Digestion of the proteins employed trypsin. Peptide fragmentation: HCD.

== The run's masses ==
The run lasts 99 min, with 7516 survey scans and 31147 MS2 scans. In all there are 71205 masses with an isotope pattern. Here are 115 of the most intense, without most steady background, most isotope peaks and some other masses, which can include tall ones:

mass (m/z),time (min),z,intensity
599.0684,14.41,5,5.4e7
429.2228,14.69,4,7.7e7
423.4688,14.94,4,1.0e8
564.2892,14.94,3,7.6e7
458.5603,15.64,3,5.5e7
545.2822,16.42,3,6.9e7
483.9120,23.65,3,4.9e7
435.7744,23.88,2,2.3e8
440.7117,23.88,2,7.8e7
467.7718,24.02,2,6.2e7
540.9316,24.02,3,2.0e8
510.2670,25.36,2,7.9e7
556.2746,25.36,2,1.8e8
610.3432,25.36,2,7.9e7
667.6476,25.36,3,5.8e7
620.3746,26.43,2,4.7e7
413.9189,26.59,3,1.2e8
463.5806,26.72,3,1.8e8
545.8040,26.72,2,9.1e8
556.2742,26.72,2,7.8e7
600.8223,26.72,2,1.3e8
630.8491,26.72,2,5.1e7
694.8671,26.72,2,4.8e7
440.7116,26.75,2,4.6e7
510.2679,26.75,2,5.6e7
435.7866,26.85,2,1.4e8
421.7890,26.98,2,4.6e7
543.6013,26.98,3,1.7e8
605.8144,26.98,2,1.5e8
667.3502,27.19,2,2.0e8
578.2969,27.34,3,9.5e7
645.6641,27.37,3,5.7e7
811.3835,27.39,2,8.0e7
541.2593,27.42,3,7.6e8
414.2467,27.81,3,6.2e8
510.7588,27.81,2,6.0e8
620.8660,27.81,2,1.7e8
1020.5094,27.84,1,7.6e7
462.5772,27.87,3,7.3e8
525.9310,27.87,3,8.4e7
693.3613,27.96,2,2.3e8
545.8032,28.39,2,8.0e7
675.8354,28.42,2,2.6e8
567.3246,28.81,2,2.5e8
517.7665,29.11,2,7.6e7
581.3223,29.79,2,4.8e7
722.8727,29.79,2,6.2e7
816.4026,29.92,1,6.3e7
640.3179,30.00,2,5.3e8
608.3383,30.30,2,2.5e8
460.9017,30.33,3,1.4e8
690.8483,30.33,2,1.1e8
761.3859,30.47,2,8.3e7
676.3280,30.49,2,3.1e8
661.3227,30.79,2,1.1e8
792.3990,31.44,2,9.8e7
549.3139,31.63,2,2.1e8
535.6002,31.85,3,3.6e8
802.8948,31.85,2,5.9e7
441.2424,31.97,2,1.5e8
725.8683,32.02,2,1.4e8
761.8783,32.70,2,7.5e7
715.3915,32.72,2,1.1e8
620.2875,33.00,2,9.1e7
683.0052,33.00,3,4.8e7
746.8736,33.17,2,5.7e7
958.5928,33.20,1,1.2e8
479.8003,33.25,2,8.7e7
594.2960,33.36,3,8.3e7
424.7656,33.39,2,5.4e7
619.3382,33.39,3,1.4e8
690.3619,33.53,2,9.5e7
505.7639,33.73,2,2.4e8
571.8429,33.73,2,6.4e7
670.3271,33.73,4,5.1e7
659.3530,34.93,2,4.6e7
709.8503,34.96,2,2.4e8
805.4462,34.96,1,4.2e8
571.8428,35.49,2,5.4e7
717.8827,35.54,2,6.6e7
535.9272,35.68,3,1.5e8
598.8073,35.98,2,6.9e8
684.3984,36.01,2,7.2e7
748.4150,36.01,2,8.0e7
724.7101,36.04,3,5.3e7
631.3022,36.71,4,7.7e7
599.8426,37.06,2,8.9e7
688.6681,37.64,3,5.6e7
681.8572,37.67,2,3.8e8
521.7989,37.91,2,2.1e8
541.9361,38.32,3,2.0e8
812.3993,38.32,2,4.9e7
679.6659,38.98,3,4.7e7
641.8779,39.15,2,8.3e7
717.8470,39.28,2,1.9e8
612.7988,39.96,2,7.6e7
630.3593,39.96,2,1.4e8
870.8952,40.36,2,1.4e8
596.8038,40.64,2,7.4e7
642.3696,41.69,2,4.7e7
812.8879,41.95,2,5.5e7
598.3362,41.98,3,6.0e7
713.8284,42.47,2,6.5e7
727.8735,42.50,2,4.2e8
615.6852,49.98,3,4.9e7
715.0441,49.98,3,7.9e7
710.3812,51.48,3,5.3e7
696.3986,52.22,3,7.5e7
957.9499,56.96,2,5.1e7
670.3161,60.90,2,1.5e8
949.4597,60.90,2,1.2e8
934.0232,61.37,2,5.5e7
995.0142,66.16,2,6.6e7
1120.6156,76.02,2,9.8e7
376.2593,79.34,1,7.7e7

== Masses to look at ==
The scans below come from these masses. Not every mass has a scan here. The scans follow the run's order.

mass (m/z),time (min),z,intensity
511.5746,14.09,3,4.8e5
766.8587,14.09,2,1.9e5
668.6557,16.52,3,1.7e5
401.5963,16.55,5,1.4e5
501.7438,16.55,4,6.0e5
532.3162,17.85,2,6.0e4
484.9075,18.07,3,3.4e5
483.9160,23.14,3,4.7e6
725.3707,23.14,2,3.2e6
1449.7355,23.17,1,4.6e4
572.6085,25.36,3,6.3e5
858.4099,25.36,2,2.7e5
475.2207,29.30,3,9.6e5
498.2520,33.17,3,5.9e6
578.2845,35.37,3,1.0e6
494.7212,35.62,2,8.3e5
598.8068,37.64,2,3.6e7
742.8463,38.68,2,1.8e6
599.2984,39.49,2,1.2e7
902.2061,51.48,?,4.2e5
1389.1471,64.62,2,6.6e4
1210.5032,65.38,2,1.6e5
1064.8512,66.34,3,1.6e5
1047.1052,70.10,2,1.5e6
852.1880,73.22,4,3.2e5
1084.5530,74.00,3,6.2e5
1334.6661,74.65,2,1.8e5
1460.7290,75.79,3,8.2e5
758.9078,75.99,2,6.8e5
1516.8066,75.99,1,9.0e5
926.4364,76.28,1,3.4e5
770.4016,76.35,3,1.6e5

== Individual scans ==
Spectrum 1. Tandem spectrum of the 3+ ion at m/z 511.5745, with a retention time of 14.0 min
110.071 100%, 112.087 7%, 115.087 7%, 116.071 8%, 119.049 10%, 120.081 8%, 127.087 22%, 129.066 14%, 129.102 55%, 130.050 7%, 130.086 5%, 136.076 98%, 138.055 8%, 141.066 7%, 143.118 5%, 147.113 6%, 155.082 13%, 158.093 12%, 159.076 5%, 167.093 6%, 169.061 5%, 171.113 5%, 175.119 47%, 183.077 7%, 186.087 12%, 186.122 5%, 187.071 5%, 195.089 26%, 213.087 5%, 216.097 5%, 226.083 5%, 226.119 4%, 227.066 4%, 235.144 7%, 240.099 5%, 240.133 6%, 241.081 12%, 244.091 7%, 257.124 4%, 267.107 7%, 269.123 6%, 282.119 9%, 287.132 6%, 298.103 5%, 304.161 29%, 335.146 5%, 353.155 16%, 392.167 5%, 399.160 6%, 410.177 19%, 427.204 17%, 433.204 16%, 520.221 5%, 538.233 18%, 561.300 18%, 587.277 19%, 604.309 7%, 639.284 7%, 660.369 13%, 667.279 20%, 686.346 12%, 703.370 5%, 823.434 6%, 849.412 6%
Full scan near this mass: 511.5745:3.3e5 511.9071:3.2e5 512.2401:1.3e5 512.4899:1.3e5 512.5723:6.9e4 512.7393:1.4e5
Peak labels: 110.071 = imm H, 136.076 = imm Y, 175.119 = y1+, 304.161 = y2+, 195.089 = b2+, 667.279 = b7+, 587.277 = y4-NH3+, 410.177 = b5+, 538.233 = b6+, 353.155 = b4+, 433.204 = y3+, 129.066 = internal AG, 158.093 = y1-NH3+, 686.346 = y5-NH3+, 186.087 = internal GQ, 282.119 = b3+, 604.309 = y4+, 639.284 = a7+, 141.066 = internal SA-H2O, 112.087 = imm R-NH3, 849.412 = y6-NH3+, 167.093 = a2+, 287.132 = y2-NH3+, 703.370 = y5+, 335.146 = b4-H2O+, 392.167 = b5-H2O+, 216.097 = internal GSA, 520.221 = b6-H2O+, 159.076 = internal SA, 257.124 = internal AGQ
Possible identities:
1. HGSAGQEYVK[Carbamyl]EER [good]

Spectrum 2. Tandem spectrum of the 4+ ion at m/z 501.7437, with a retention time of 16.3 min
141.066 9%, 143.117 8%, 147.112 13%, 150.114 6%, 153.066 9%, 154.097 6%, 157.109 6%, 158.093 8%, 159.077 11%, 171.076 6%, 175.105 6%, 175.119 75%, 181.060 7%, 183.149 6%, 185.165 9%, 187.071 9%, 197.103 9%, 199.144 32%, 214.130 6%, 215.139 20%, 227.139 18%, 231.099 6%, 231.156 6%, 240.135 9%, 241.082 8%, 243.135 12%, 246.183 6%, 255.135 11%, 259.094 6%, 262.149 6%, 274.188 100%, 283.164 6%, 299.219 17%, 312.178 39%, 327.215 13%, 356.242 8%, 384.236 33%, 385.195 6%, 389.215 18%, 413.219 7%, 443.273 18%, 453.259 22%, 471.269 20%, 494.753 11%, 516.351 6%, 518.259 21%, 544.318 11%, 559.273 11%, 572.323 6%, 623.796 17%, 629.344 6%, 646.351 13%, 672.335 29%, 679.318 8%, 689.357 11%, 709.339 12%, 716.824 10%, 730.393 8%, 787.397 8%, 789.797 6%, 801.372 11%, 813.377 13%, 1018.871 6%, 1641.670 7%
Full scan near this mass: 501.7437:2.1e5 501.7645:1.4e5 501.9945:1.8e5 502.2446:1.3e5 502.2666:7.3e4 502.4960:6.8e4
Peak labels: 175.119 = y1+, 312.178 = y2+, 384.236 = b4+, 453.259 = b5-H2O+, 471.269 = b5+, 443.273 = a5+, 623.796 = y9++, 299.219 = a3+, 327.215 = b3+, 709.339 = y5-NH3+, 494.753 = y7++, 559.273 = y8++, 716.824 = y11++, 197.103 = b2-NH3+, 356.242 = a4+, 158.093 = y1-NH3+, 679.318 = y10-H2O++, 413.219 = y6++, 214.130 = b2+, 629.344 = b7+, 157.109 = y1-H2O+
Possible identities:
1. RGIGSTGEEEYVREEHR [firm]

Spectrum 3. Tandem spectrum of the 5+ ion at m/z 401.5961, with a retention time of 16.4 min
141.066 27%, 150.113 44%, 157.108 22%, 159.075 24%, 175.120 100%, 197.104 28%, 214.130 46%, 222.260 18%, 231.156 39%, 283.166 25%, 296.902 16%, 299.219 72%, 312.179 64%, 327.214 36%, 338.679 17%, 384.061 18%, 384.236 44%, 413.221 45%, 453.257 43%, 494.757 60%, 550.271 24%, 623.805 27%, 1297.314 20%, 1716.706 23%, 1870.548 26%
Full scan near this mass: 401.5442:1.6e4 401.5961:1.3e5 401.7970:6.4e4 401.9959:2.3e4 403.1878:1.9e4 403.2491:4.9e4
Same neutral mass as scan 2, in a different charge state and at about the same time. Shared peaks include that scan's b2+, b3+, b4+, y1+, y2+, y6++ and y7++.
Peak labels: 175.120 = y1+, 299.219 = a3+, 312.179 = y2+, 494.757 = y7++, 214.130 = b2+, 413.221 = y6++, 384.236 = b4+, 453.257 = b5-H2O+, 327.214 = b3+, 197.104 = b2-NH3+, 141.066 = internal TG-H2O, 159.075 = internal TG, 550.271 = y8-H2O++, 157.108 = y1-H2O+
Possible identities:
1. RGIGSTGEEEYVREEHR [firm]

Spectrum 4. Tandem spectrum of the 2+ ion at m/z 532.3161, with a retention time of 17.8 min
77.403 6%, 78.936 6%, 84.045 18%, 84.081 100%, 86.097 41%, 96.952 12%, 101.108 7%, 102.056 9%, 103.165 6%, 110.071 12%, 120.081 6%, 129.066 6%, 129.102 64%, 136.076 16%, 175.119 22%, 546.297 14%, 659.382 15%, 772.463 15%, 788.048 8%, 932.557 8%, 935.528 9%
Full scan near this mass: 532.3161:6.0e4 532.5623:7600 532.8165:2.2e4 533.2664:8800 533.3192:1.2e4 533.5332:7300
Peak labels: 84.081 = imm K-NH3, 86.097 = imm L/I, 175.119 = y1+, 136.076 = imm Y, 772.463 = y8+, 659.382 = y7+, 546.297 = y6+, 935.528 = y9+, 101.108 = a1+
Possible identities:
1. KYLLGTAAAR [firm]

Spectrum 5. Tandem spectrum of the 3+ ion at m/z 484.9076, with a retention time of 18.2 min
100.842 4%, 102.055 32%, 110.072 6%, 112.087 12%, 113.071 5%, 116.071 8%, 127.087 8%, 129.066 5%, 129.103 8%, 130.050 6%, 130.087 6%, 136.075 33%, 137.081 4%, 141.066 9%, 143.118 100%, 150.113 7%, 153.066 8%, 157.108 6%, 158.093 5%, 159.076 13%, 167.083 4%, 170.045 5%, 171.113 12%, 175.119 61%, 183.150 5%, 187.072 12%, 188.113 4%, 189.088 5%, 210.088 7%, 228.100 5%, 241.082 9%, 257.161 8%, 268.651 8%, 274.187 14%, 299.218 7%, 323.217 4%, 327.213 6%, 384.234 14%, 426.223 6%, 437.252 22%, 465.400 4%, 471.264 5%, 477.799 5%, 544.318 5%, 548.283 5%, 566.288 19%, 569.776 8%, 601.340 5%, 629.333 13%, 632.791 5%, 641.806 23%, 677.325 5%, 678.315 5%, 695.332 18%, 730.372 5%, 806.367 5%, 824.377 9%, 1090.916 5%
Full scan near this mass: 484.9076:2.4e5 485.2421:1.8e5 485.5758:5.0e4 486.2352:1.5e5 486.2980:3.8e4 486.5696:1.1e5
Compared with scan 3, the neutral mass is about 551.24 Da lighter. The peaks in common include that scan's b3+, b4+ and y1+.
Peak labels: 175.119 = y1+, 136.075 = imm Y, 102.055 = imm E, 437.252 = y3+, 566.288 = y4+, 695.332 = y5+, 274.187 = y2+, 384.234 = b4+, 629.333 = b7+, 112.087 = imm R-NH3, 824.377 = y6+, 257.161 = y2-NH3+, 299.218 = a3+, 157.108 = y1-H2O+, 327.213 = b3+, 548.283 = y4-H2O+, 158.093 = y1-NH3+, 806.367 = y6-H2O+, 471.264 = b5+, 601.340 = a7+, 677.325 = y5-H2O+, 678.315 = y5-NH3+, 137.081 = imm Y isotope
Possible identities:
1. RGIGSTGEEEYVR [firm]

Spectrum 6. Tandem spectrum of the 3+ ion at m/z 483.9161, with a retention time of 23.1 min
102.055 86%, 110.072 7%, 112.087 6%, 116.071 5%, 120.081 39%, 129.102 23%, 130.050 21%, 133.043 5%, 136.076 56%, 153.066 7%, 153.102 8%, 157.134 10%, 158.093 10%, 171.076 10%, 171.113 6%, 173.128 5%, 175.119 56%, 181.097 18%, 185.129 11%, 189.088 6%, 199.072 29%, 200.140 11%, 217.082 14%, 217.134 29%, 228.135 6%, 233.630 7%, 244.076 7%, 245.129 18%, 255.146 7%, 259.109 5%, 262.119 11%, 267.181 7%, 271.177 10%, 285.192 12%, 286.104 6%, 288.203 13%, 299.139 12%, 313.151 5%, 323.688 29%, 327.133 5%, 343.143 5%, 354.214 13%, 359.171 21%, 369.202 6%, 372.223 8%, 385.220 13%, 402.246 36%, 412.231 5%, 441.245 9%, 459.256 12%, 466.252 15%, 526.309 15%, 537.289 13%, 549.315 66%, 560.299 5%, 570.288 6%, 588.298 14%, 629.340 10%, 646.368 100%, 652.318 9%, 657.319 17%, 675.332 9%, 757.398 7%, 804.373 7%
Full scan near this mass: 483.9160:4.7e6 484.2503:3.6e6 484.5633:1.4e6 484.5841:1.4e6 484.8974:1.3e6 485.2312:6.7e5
Peak labels: 646.368 = y5+, 102.055 = imm E, 549.315 = y4+, 175.119 = y1+, 120.081 = imm F, 402.246 = y3+, 217.134 = internal PF-CO, 323.688 = y5++, 199.072 = internal SE-H2O, 359.171 = internal PFN, 245.129 = internal PF, 657.319 = b7-H2O+, 217.082 = internal SE, 588.298 = b6+, 288.203 = y2+, 354.214 = b4-H2O+, 385.220 = y3-NH3+, 459.256 = b5+, 285.192 = b3+, 200.140 = internal NL-CO, 262.119 = internal FN, 158.093 = y1-NH3+, 271.177 = y2-NH3+, 629.340 = y5-NH3+, 675.332 = b7+, 652.318 = y12-H2O++, 441.245 = b5-H2O+, 372.223 = b4+, 757.398 = y6-H2O+, 267.181 = b3-H2O+, 804.373 = b8+, 112.087 = imm R-NH3, 228.135 = internal NL, 189.088 = internal SE-CO, 570.288 = b6-H2O+
Possible identities:
1. KGVSSESEPFNLR [firm]

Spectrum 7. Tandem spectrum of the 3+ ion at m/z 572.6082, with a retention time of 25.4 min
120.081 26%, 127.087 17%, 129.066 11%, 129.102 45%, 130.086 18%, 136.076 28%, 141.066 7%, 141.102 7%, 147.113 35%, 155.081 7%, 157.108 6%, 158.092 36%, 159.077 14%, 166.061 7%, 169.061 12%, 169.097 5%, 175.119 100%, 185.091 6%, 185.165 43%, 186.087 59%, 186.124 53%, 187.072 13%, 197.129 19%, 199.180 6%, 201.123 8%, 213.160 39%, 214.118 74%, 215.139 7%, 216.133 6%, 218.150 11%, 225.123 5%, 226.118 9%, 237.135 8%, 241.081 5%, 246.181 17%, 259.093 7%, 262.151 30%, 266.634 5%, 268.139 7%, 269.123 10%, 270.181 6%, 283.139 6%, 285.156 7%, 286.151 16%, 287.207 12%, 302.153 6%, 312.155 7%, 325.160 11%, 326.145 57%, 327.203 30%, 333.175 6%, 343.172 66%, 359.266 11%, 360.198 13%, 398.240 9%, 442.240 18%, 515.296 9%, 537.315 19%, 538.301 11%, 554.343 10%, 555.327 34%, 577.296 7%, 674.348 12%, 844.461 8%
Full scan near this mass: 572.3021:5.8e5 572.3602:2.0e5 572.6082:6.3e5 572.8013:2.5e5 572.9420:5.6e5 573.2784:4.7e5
Peak labels: 175.119 = y1+, 158.092 = y1-NH3+, 262.151 = y2+, 136.076 = imm Y, 120.081 = imm F, 674.348 = y6+, 237.135 = b2+, 577.296 = y5+, 157.108 = y1-H2O+, 302.153 = b6++, 266.634 = b5++
Possible identities:
1. VHGTHAFEYPSLDSR [firm]

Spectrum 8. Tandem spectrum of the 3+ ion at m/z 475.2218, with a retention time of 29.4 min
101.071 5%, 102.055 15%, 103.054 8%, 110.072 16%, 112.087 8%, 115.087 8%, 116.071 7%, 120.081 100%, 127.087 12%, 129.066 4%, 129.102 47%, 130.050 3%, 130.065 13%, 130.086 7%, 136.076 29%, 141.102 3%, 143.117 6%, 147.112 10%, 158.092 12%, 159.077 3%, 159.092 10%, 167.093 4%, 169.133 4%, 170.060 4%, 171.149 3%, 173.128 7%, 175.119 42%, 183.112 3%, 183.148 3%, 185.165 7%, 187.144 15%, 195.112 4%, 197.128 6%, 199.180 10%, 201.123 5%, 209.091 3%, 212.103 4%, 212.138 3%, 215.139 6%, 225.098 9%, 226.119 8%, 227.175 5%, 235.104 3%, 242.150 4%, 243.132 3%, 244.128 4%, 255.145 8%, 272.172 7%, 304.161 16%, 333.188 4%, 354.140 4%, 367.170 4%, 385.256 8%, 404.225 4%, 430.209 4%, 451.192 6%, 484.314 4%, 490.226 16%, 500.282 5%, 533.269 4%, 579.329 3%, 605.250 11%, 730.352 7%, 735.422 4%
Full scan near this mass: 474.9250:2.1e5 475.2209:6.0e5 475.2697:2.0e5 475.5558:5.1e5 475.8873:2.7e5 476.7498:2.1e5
Peak labels: 120.081 = imm F, 175.119 = y1+, 304.161 = y2+, 490.226 = y4+, 102.055 = imm E, 158.092 = y1-NH3+, 605.250 = y5+, 159.092 = imm W, 112.087 = imm R-NH3, 430.209 = internal DKW, 235.104 = a2+
Possible identities:
1. FDKWELDGEER [good]

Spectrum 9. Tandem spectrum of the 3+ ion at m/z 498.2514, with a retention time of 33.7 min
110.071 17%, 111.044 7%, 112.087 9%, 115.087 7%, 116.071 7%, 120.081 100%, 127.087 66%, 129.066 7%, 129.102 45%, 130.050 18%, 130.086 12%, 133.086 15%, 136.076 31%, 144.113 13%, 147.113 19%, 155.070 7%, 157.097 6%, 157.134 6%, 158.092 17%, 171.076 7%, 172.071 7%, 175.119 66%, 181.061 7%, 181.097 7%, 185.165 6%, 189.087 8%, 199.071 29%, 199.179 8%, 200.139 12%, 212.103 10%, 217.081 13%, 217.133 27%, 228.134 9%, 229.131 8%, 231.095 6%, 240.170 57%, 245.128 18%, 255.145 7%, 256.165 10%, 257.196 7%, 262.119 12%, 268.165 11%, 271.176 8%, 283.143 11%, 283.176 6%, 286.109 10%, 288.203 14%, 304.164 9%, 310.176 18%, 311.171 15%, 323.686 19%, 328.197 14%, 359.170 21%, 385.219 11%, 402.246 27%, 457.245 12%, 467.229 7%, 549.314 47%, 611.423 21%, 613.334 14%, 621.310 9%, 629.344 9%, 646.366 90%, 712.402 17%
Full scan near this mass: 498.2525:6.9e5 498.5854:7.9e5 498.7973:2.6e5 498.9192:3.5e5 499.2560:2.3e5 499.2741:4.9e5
Peak labels: 120.081 = imm F, 646.366 = y5+, 175.119 = y1+, 549.314 = y4+, 402.246 = y3+, 359.170 = internal PFN, 323.686 = y5++, 158.092 = y1-NH3+, 311.171 = b3-NH3+, 288.203 = y2+, 328.197 = b3+, 144.113 = a1+, 385.219 = y3-NH3+, 212.103 = b2-NH3+, 112.087 = imm R-NH3, 629.344 = y5-NH3+, 271.176 = y2-NH3+, 229.131 = b2+
Possible identities:
1. [Carbamyl]-KGVSSESEPFNLR [tentative]
2. K[Carbamyl]GVSSESEPFNLR [tentative]
Too few site-determining ions to place the modification firmly.

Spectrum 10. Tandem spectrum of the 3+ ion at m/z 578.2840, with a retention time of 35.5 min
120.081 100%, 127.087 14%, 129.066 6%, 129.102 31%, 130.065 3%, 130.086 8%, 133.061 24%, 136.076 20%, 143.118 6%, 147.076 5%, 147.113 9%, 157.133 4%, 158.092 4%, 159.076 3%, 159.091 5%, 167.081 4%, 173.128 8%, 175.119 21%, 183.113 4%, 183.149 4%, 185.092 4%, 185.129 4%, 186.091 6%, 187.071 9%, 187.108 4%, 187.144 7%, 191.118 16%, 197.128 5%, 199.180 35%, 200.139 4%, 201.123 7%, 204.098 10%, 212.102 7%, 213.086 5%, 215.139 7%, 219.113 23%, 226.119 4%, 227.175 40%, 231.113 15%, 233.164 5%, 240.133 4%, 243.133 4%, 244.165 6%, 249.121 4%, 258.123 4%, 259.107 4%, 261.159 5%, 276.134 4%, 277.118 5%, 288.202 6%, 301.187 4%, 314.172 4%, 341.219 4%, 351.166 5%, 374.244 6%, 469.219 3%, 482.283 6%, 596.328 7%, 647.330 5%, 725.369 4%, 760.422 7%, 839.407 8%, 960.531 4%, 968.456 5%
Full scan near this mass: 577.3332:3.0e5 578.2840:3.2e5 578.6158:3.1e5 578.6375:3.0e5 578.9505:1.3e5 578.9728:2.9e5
Peak labels: 120.081 = imm F, 175.119 = y1+, 839.407 = y7+, 596.328 = y5+, 482.283 = y4+, 288.202 = y2+, 968.456 = y8+, 158.092 = y1-NH3+, 259.107 = b2-NH3+, 725.369 = y6+, 258.123 = b2-H2O+, 276.134 = b2+
Possible identities:
1. QFQTLFENENGHIR [firm]

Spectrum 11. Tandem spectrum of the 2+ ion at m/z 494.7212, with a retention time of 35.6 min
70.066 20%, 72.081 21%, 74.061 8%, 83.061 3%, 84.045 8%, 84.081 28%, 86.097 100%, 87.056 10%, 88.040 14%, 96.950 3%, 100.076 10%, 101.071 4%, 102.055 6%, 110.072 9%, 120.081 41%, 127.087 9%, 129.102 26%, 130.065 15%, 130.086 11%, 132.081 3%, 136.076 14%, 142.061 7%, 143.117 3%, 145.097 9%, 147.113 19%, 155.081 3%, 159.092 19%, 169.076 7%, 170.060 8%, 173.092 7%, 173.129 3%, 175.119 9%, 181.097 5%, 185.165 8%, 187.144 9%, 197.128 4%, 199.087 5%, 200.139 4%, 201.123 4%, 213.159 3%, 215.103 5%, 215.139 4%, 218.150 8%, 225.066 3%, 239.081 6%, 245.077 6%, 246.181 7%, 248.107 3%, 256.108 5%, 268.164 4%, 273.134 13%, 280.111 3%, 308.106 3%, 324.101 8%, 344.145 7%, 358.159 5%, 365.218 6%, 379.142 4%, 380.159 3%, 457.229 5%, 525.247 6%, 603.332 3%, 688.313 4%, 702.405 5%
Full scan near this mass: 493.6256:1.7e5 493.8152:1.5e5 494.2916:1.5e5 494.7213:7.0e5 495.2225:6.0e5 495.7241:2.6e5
Peak labels: 120.081 = imm F, 84.081 = imm K-NH3, 129.102 = y1-H2O+, 147.113 = y1+, 159.092 = imm W, 136.076 = imm Y, 273.134 = a2+, 130.086 = y1-NH3+, 87.056 = a1+, 218.150 = y2+, 525.247 = y4+, 365.218 = y3+, 688.313 = y5+, 201.123 = y2-NH3+, 200.139 = y2-H2O+, 379.142 = internal C[Carbamidomethyl]FA
Possible identities:
1. NWYC[Carbamidomethyl]FAK [firm]

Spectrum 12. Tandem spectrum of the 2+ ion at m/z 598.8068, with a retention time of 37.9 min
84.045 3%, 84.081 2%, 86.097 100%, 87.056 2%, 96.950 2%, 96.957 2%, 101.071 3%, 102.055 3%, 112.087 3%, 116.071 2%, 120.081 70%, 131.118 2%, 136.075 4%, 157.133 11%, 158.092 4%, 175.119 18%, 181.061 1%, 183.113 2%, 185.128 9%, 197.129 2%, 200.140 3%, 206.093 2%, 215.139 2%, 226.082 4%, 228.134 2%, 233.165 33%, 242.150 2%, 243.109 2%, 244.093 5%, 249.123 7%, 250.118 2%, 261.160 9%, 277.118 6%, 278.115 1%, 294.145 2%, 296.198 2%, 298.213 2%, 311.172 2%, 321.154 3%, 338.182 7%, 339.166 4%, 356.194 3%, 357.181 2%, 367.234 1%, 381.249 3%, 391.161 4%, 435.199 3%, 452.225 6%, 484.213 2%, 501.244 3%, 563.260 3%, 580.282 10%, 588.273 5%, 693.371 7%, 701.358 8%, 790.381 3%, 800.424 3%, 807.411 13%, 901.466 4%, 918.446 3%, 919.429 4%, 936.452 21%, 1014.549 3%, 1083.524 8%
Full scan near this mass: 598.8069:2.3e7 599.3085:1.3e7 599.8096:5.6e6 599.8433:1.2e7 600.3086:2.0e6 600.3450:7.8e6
Peak labels: 86.097 = imm L/I, 120.081 = imm F, 233.165 = a2+, 936.452 = y7+, 175.119 = y1+, 807.411 = y6+, 580.282 = y4+, 261.160 = b2+, 1083.524 = y8+, 693.371 = y5+, 338.182 = y2+, 249.123 = internal FE-CO, 452.225 = y3+, 277.118 = internal FE, 244.093 = internal EN, 226.082 = internal EN-H2O, 919.429 = y7-NH3+, 158.092 = y1-NH3+, 391.161 = internal FEN, 136.075 = imm Y, 84.045 = imm E-H2O, 790.381 = y6-NH3+, 918.446 = y7-H2O+, 356.194 = internal NLQ, 102.055 = imm E, 200.140 = internal NL-CO, 321.154 = y2-NH3+, 112.087 = imm R-NH3, 563.260 = y4-NH3+, 101.071 = imm Q, 435.199 = y3-NH3+, 242.150 = internal LQ, 243.109 = internal QN, 87.056 = imm N, 228.134 = internal NL, 250.118 = internal NY-CO, 278.115 = internal NY
Possible identities:
1. IFENLQNYR [tentative]
2. LFENLQNYR [tentative]
These differ only by I and L, which have the same mass.

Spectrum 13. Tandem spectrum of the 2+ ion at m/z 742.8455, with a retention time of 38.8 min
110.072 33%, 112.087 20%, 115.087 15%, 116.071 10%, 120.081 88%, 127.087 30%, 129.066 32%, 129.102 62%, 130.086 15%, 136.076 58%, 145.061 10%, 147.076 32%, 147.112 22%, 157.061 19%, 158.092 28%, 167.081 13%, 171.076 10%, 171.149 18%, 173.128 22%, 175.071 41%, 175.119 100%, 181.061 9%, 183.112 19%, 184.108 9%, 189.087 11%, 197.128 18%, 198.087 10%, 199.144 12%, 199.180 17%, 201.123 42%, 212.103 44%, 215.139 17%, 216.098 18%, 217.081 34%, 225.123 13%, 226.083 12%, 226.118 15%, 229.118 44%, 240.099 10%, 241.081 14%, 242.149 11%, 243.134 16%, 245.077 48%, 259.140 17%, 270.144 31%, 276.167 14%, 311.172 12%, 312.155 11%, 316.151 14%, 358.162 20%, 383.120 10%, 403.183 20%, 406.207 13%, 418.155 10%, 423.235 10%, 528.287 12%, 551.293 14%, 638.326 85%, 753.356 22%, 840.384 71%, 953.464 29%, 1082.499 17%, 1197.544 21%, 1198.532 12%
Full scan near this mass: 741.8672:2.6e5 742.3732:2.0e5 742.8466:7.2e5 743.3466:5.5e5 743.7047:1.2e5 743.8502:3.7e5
Peak labels: 175.119 = y1+, 120.081 = imm F, 638.326 = y6+, 840.384 = y8+, 245.077 = internal DE, 229.118 = internal LD, 201.123 = internal SL, 175.071 = b2+, 217.081 = internal DE-CO, 129.066 = internal GA, 147.076 = a2+, 270.144 = b3-H2O+, 953.464 = y9+, 158.092 = y1-NH3+, 173.128 = internal SL-CO, 753.356 = y7+, 1197.544 = y11+, 358.162 = internal LDE, 403.183 = b4+, 112.087 = imm R-NH3, 183.112 = internal SL-H2O, 157.061 = b2-H2O+, 216.098 = internal SGA, 215.139 = internal EI-CO, 259.140 = y2-NH3+, 243.134 = internal EI, 276.167 = y2+, 551.293 = y5+, 316.151 = internal SLD, 406.207 = y3-NH3+, 225.123 = internal EI-H2O, 145.061 = internal SG, 423.235 = y3+, 198.087 = internal SGA-H2O
Possible identities:
1. SSLDEISDSGAFTR [firm]

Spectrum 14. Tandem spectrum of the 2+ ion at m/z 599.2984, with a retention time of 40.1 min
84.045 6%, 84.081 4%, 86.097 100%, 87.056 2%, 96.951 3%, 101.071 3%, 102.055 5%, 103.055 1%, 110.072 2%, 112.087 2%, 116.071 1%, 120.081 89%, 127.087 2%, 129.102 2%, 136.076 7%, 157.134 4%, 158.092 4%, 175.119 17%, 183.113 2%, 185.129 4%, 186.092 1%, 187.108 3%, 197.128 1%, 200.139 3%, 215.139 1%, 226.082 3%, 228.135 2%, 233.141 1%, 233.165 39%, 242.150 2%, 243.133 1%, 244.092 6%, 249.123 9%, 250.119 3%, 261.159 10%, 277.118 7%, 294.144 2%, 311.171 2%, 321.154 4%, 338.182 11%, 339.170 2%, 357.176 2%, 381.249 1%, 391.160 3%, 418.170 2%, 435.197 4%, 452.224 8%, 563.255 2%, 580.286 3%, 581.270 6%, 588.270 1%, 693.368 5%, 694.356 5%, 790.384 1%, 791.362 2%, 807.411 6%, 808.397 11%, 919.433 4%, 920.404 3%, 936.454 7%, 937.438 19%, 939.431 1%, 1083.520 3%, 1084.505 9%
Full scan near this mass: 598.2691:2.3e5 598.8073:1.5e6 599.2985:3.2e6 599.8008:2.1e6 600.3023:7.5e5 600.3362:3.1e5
Peak labels: 86.097 = imm L/I, 120.081 = imm F, 233.165 = a2+, 937.438 = y7+, 175.119 = y1+, 808.397 = y6+, 338.182 = y2+, 261.159 = b2+, 1084.505 = y8+, 249.123 = internal FE-CO, 452.224 = y3+, 136.076 = imm Y, 277.118 = internal FE, 84.045 = imm E-H2O, 581.270 = y4+, 244.092 = internal EN, 102.055 = imm E, 694.356 = y5+, 919.433 = y7-H2O+, 435.197 = y3-NH3+, 321.154 = y2-NH3+, 158.092 = y1-NH3+, 226.082 = internal EN-H2O, 200.139 = internal NL-CO, 920.404 = y7-NH3+, 391.160 = internal FEN, 357.176 = internal ENL, 112.087 = imm R-NH3, 339.170 = y5-NH3++, 87.056 = imm N, 563.255 = y4-H2O+, 791.362 = y6-NH3+, 228.135 = internal NL, 243.133 = internal LQ[Deamidated], 215.139 = internal LQ[Deamidated]-CO
Possible identities:
1. IFENLQ[Deamidated]NYR [speculative]
2. LFENLQ[Deamidated]NYR [speculative]
3. IFEN[Deamidated]LQNYR [speculative]

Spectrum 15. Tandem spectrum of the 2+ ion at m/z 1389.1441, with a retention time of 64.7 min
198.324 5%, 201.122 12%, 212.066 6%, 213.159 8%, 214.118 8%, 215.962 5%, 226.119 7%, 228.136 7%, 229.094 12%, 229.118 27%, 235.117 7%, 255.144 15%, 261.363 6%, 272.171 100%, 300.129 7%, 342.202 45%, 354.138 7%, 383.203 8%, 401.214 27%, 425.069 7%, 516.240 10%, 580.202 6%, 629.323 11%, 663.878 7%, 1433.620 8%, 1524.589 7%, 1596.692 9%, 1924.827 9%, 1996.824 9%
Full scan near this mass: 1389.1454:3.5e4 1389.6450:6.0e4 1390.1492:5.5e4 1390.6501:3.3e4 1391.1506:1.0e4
Peak labels: 272.171 = y2+, 342.202 = b3+, 401.214 = y3+, 229.118 = b2+, 255.144 = y2-NH3+, 229.094 = internal NN, 201.122 = a2+, 629.323 = y5+, 516.240 = y4+, 1596.692 = y13+, 1924.827 = y16+, 214.118 = internal VN, 213.159 = internal LV, 1433.620 = y12+, 383.203 = y3-H2O+, 300.129 = internal NNA
Possible identities:
1. IDILVNNAAEQYEC[Carbamidomethyl]GSVEE[Methyl]IDEPR [speculative]
2. IDILVNNAAEQYE[Methyl]C[Carbamidomethyl]GSVEEIDEPR [speculative]
3. IDILVNNAAEQYEC[Carbamidomethyl]GSVE[Methyl]EIDEPR [speculative]
Too few site-determining ions to place the modification firmly.

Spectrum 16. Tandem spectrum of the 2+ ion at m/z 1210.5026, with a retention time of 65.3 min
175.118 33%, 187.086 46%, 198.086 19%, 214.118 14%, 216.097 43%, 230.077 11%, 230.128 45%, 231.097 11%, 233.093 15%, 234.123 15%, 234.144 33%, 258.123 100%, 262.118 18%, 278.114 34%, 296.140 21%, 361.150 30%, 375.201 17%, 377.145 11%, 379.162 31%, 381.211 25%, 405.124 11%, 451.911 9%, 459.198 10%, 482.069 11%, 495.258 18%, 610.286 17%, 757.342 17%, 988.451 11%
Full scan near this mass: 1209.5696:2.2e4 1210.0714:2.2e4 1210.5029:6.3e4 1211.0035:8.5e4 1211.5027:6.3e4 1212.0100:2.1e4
Peak labels: 258.123 = b2+, 230.128 = a2+, 234.144 = y2+, 379.162 = internal YNT, 361.150 = internal YNT-H2O, 381.211 = y3+, 495.258 = y4+, 757.342 = y6+, 610.286 = y5+, 405.124 = internal SDSD, 377.145 = internal FDN
Possible identities:
1. AWYNTMVSDSDYTEFDNFSK [good]

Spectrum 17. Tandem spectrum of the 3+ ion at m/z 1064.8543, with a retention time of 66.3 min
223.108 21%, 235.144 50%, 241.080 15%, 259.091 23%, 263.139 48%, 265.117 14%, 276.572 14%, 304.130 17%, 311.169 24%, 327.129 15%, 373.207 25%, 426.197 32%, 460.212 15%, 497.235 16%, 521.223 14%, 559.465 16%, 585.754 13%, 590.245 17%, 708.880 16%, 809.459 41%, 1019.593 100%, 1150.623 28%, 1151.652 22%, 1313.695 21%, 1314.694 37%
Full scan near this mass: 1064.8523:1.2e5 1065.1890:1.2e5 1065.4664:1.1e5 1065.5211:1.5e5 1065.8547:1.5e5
Peak labels: 1019.593 = y9+, 235.144 = a2+, 263.139 = b2+, 809.459 = y7+, 426.197 = internal DPNV, 1150.623 = y10+, 311.169 = internal PNV, 259.091 = internal EE, 1313.695 = y11+, 497.235 = internal PNVDA, 327.129 = internal DPN, 241.080 = internal EE-H2O, 521.223 = internal YEEV
Possible identities:
1. VYASYEEVLDDPNVDAVYMPLPTSLHVR [tentative]

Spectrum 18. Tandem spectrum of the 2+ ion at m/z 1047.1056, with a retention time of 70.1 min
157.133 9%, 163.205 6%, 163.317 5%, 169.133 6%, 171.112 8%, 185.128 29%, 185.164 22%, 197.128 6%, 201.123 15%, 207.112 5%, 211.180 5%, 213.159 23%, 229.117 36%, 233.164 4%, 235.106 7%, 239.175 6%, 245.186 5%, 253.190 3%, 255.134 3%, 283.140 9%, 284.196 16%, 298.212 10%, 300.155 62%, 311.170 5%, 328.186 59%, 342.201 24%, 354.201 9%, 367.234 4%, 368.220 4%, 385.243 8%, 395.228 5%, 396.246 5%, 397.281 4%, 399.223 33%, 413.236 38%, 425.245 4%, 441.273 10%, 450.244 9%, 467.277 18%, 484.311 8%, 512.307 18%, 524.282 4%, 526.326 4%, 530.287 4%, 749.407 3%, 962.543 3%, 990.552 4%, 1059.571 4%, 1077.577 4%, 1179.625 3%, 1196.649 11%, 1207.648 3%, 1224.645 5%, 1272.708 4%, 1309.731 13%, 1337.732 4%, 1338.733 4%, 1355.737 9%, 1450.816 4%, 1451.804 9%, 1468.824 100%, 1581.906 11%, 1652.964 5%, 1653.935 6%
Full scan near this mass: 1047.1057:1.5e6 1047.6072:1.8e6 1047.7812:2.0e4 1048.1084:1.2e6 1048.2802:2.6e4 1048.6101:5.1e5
Peak labels: 1468.824 = y13+, 300.155 = internal DLA, 328.186 = b3+, 413.236 = internal LDLA, 342.201 = internal LDL, 213.159 = b2+, 185.164 = a2+, 512.307 = b5+, 1581.906 = y14+, 298.212 = internal LAI, 441.273 = b4+, 1451.804 = y13-NH3+, 283.140 = internal PGQ, 484.311 = a5+, 1652.964 = y15+, 245.186 = y2+, 311.170 = internal PVN, 524.282 = internal PGQLQ, 1272.708 = y11+, 1450.816 = y13-H2O+
Possible identities:
1. VLDLAIPVNRPGQLQSFLL [speculative]
2. VLDLAIPVNRPGQIQSFLL [speculative]
3. VLDLALPVNRPGQLQSFLL [speculative]
These differ only by I and L, which have the same mass.

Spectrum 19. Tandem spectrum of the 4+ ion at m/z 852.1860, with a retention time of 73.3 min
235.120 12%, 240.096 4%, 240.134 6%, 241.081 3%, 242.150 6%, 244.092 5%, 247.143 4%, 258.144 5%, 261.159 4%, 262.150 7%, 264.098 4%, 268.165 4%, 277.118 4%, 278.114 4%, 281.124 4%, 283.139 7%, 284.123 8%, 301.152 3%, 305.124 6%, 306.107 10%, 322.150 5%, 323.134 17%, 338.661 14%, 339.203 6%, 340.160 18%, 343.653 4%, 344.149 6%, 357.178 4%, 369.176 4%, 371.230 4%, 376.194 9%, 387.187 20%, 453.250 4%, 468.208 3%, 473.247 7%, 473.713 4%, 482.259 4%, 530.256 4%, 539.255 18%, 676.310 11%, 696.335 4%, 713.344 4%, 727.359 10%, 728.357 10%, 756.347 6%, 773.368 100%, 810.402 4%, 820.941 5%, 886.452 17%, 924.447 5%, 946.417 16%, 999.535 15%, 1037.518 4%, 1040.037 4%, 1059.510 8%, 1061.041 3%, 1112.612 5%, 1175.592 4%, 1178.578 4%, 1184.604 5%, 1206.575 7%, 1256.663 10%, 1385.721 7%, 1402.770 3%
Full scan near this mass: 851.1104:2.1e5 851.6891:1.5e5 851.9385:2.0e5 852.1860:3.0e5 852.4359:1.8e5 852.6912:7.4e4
Peak labels: 773.368 = y6+, 387.187 = y6++, 539.255 = y4+, 886.452 = y7+, 338.661 = y5++, 676.310 = y5+, 376.194 = y3+, 1385.721 = b12+, 262.150 = y2+, 756.347 = y6-NH3+, 339.203 = internal PQL, 242.150 = internal GAL, 357.178 = internal LQD
Possible identities:
1. YPQLQDLDILVSC[Carbamidomethyl]VEINKGALM[Oxidation]LPHYNSR selected as M+3 [tentative]
2. YP[Oxidation]QLQDLDILVSC[Carbamidomethyl]VEINKGALMLPHYNSR selected as M+3 [tentative]
Too few site-determining ions to place the modification firmly.

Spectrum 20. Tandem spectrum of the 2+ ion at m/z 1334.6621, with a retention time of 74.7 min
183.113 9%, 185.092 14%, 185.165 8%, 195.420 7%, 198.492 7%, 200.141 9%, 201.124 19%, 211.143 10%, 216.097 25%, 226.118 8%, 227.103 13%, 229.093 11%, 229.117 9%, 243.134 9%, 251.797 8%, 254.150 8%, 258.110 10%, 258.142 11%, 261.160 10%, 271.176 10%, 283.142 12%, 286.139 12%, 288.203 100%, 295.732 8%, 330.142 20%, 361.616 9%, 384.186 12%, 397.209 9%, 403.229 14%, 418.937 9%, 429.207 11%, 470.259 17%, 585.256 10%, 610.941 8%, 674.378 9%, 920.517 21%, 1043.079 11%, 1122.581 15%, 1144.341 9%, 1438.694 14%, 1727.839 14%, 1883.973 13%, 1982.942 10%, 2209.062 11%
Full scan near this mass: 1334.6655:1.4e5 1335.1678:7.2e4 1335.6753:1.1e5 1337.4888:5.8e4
Peak labels: 288.203 = y2+, 216.097 = b2+, 920.517 = y8+, 330.142 = b3+, 201.124 = internal VT, 1122.581 = y10+, 1438.694 = y13+, 403.229 = y3+, 286.139 = internal VAD, 229.093 = internal NN, 258.142 = internal VTG, 429.207 = b4+, 271.176 = y2-NH3+, 258.110 = internal ADA, 261.160 = internal LF, 183.113 = internal VT-H2O, 229.117 = internal LD, 674.378 = y6+
Possible identities:
1. TNNVADAVLFLASNDSDFVTGLDLR selected as M+1 [good]

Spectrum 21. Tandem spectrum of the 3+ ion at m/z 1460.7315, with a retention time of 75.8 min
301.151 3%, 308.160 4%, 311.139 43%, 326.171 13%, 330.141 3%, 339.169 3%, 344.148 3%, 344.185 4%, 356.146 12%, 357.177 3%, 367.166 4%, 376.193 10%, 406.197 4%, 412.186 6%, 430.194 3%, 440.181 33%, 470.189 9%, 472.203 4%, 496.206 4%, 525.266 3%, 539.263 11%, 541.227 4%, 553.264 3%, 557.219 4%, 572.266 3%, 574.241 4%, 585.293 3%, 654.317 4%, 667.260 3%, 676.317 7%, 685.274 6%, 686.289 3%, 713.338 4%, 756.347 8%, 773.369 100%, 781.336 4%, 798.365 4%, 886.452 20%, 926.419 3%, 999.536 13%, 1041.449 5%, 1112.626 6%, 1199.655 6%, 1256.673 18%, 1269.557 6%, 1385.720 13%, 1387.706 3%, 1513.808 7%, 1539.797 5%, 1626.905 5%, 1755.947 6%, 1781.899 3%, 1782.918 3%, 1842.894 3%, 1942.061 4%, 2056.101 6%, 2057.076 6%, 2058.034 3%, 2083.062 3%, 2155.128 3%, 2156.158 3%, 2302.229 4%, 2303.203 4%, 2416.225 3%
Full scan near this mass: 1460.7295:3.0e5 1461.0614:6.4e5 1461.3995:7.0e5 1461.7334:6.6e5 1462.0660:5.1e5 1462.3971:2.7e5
Peak labels: no assignments
Possible identities: not identified

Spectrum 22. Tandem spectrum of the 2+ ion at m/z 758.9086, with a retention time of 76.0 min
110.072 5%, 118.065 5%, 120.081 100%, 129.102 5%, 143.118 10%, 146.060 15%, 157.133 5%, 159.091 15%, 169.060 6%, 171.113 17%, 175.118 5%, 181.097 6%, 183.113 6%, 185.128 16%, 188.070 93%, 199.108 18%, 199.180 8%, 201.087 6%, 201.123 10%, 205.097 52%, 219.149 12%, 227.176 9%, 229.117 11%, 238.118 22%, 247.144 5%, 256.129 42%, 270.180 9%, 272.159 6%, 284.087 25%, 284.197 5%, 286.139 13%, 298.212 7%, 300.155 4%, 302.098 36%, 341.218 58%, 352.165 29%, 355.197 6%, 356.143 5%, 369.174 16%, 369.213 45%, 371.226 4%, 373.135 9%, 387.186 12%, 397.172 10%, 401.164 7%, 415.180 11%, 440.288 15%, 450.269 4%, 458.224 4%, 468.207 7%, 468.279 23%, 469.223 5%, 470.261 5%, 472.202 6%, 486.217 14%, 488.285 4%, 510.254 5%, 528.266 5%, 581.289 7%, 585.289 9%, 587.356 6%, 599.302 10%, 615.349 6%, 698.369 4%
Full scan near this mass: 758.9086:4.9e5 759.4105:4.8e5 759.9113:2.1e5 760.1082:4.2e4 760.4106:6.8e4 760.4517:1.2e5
Peak labels: 120.081 = imm F, 205.097 = y1+, 369.213 = internal AVPT, 256.129 = internal PTG, 302.098 = b3+, 352.165 = y2+, 284.087 = b3-H2O+, 468.279 = internal PTGIV, 238.118 = internal PTG-H2O, 159.091 = imm W, 286.139 = internal GDI, 387.186 = a4+, 415.180 = b4+, 397.172 = b4-H2O+, 599.302 = b6+, 270.180 = internal GIV, 298.212 = internal IIA, 581.289 = b6-H2O+, 272.159 = internal TGI, 355.197 = internal VPTG, 169.060 = b2-H2O+, 615.349 = internal PTGIVF, 284.197 = internal IAV, 510.254 = b5-H2O+, 528.266 = b5+, 371.226 = internal TGIV, 698.369 = b7+
Possible identities:
1. EGDIIAVPTGIVFW [firm]

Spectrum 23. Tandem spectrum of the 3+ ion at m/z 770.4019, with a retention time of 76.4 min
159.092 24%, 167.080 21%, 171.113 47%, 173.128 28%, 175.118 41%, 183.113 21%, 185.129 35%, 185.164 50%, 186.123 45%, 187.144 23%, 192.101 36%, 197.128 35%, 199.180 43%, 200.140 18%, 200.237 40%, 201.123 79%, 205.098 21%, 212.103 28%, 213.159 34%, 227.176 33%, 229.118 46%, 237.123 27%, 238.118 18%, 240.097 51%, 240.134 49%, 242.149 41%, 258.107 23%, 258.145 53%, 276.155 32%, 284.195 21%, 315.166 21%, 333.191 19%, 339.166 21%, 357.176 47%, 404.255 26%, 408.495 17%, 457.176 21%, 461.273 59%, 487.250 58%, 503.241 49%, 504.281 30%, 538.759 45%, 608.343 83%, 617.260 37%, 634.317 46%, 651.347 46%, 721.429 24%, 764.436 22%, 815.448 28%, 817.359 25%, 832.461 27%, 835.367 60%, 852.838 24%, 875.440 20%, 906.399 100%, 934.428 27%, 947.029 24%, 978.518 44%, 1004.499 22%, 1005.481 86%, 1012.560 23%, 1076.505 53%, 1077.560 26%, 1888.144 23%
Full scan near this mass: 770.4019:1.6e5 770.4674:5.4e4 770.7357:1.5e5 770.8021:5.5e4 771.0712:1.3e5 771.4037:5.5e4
Peak labels: 906.399 = b9+, 1005.481 = b10+, 608.343 = y10-H2O++, 835.367 = b8+, 487.250 = y4-NH3+, 1076.505 = b11+, 258.145 = y2-H2O+, 357.176 = internal VEQ, 634.317 = y5-NH3+, 651.347 = y5+, 242.149 = internal AVA, 617.260 = internal PGTTME, 276.155 = y2+, 504.281 = y4+, 817.359 = b8-H2O+, 764.436 = y6+, 1004.499 = y8-NH3+, 284.195 = internal VAI, 339.166 = internal VEQ-H2O
Possible identities:
1. APGTTMEFAVAIVEQLFGK[Carbamyl]EK [speculative]

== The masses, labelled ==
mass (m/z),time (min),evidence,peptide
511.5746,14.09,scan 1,HGSAGQEYVK[Carbamyl]EER
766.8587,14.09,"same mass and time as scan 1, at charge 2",HGSAGQEYVK[Carbamyl]EER
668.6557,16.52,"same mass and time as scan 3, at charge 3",RGIGSTGEEEYVREEHR
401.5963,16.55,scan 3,RGIGSTGEEEYVREEHR
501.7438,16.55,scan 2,RGIGSTGEEEYVREEHR
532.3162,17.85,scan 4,KYLLGTAAAR
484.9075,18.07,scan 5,RGIGSTGEEEYVR
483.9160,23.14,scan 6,KGVSSESEPFNLR
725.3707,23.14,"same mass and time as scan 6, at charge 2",KGVSSESEPFNLR
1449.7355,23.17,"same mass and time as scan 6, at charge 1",KGVSSESEPFNLR
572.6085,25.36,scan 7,VHGTHAFEYPSLDSR
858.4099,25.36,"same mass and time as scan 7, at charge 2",VHGTHAFEYPSLDSR
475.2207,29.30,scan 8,FDKWELDGEER
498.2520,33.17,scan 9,[Carbamyl]-KGVSSESEPFNLR (site uncertain)
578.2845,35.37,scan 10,QFQTLFENENGHIR
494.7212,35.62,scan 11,NWYC[Carbamidomethyl]FAK
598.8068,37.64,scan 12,IFENLQNYR (I or L uncertain)
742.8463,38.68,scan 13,SSLDEISDSGAFTR
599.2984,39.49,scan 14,IFENLQ[Deamidated]NYR (site uncertain)
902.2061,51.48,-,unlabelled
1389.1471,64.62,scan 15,IDILVNNAAEQYEC[Carbamidomethyl]GSVEE[Methyl]IDEPR (only a guess)
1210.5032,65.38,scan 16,AWYNTMVSDSDYTEFDNFSK
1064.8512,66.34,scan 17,VYASYEEVLDDPNVDAVYMPLPTSLHVR (uncertain)
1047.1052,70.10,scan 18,VLDLAIPVNRPGQLQSFLL (I or L uncertain)
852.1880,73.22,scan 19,YPQLQDLDILVSC[Carbamidomethyl]VEINKGALM[Oxidation]LPHYNSR selected as M+3 (site uncertain)
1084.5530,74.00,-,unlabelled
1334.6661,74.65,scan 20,TNNVADAVLFLASNDSDFVTGLDLR selected as M+1
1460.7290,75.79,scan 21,unlabelled
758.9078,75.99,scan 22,EGDIIAVPTGIVFW
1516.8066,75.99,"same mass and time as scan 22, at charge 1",EGDIIAVPTGIVFW
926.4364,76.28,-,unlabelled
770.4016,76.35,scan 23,APGTTMEFAVAIVEQLFGK[Carbamyl]EK (only a guess)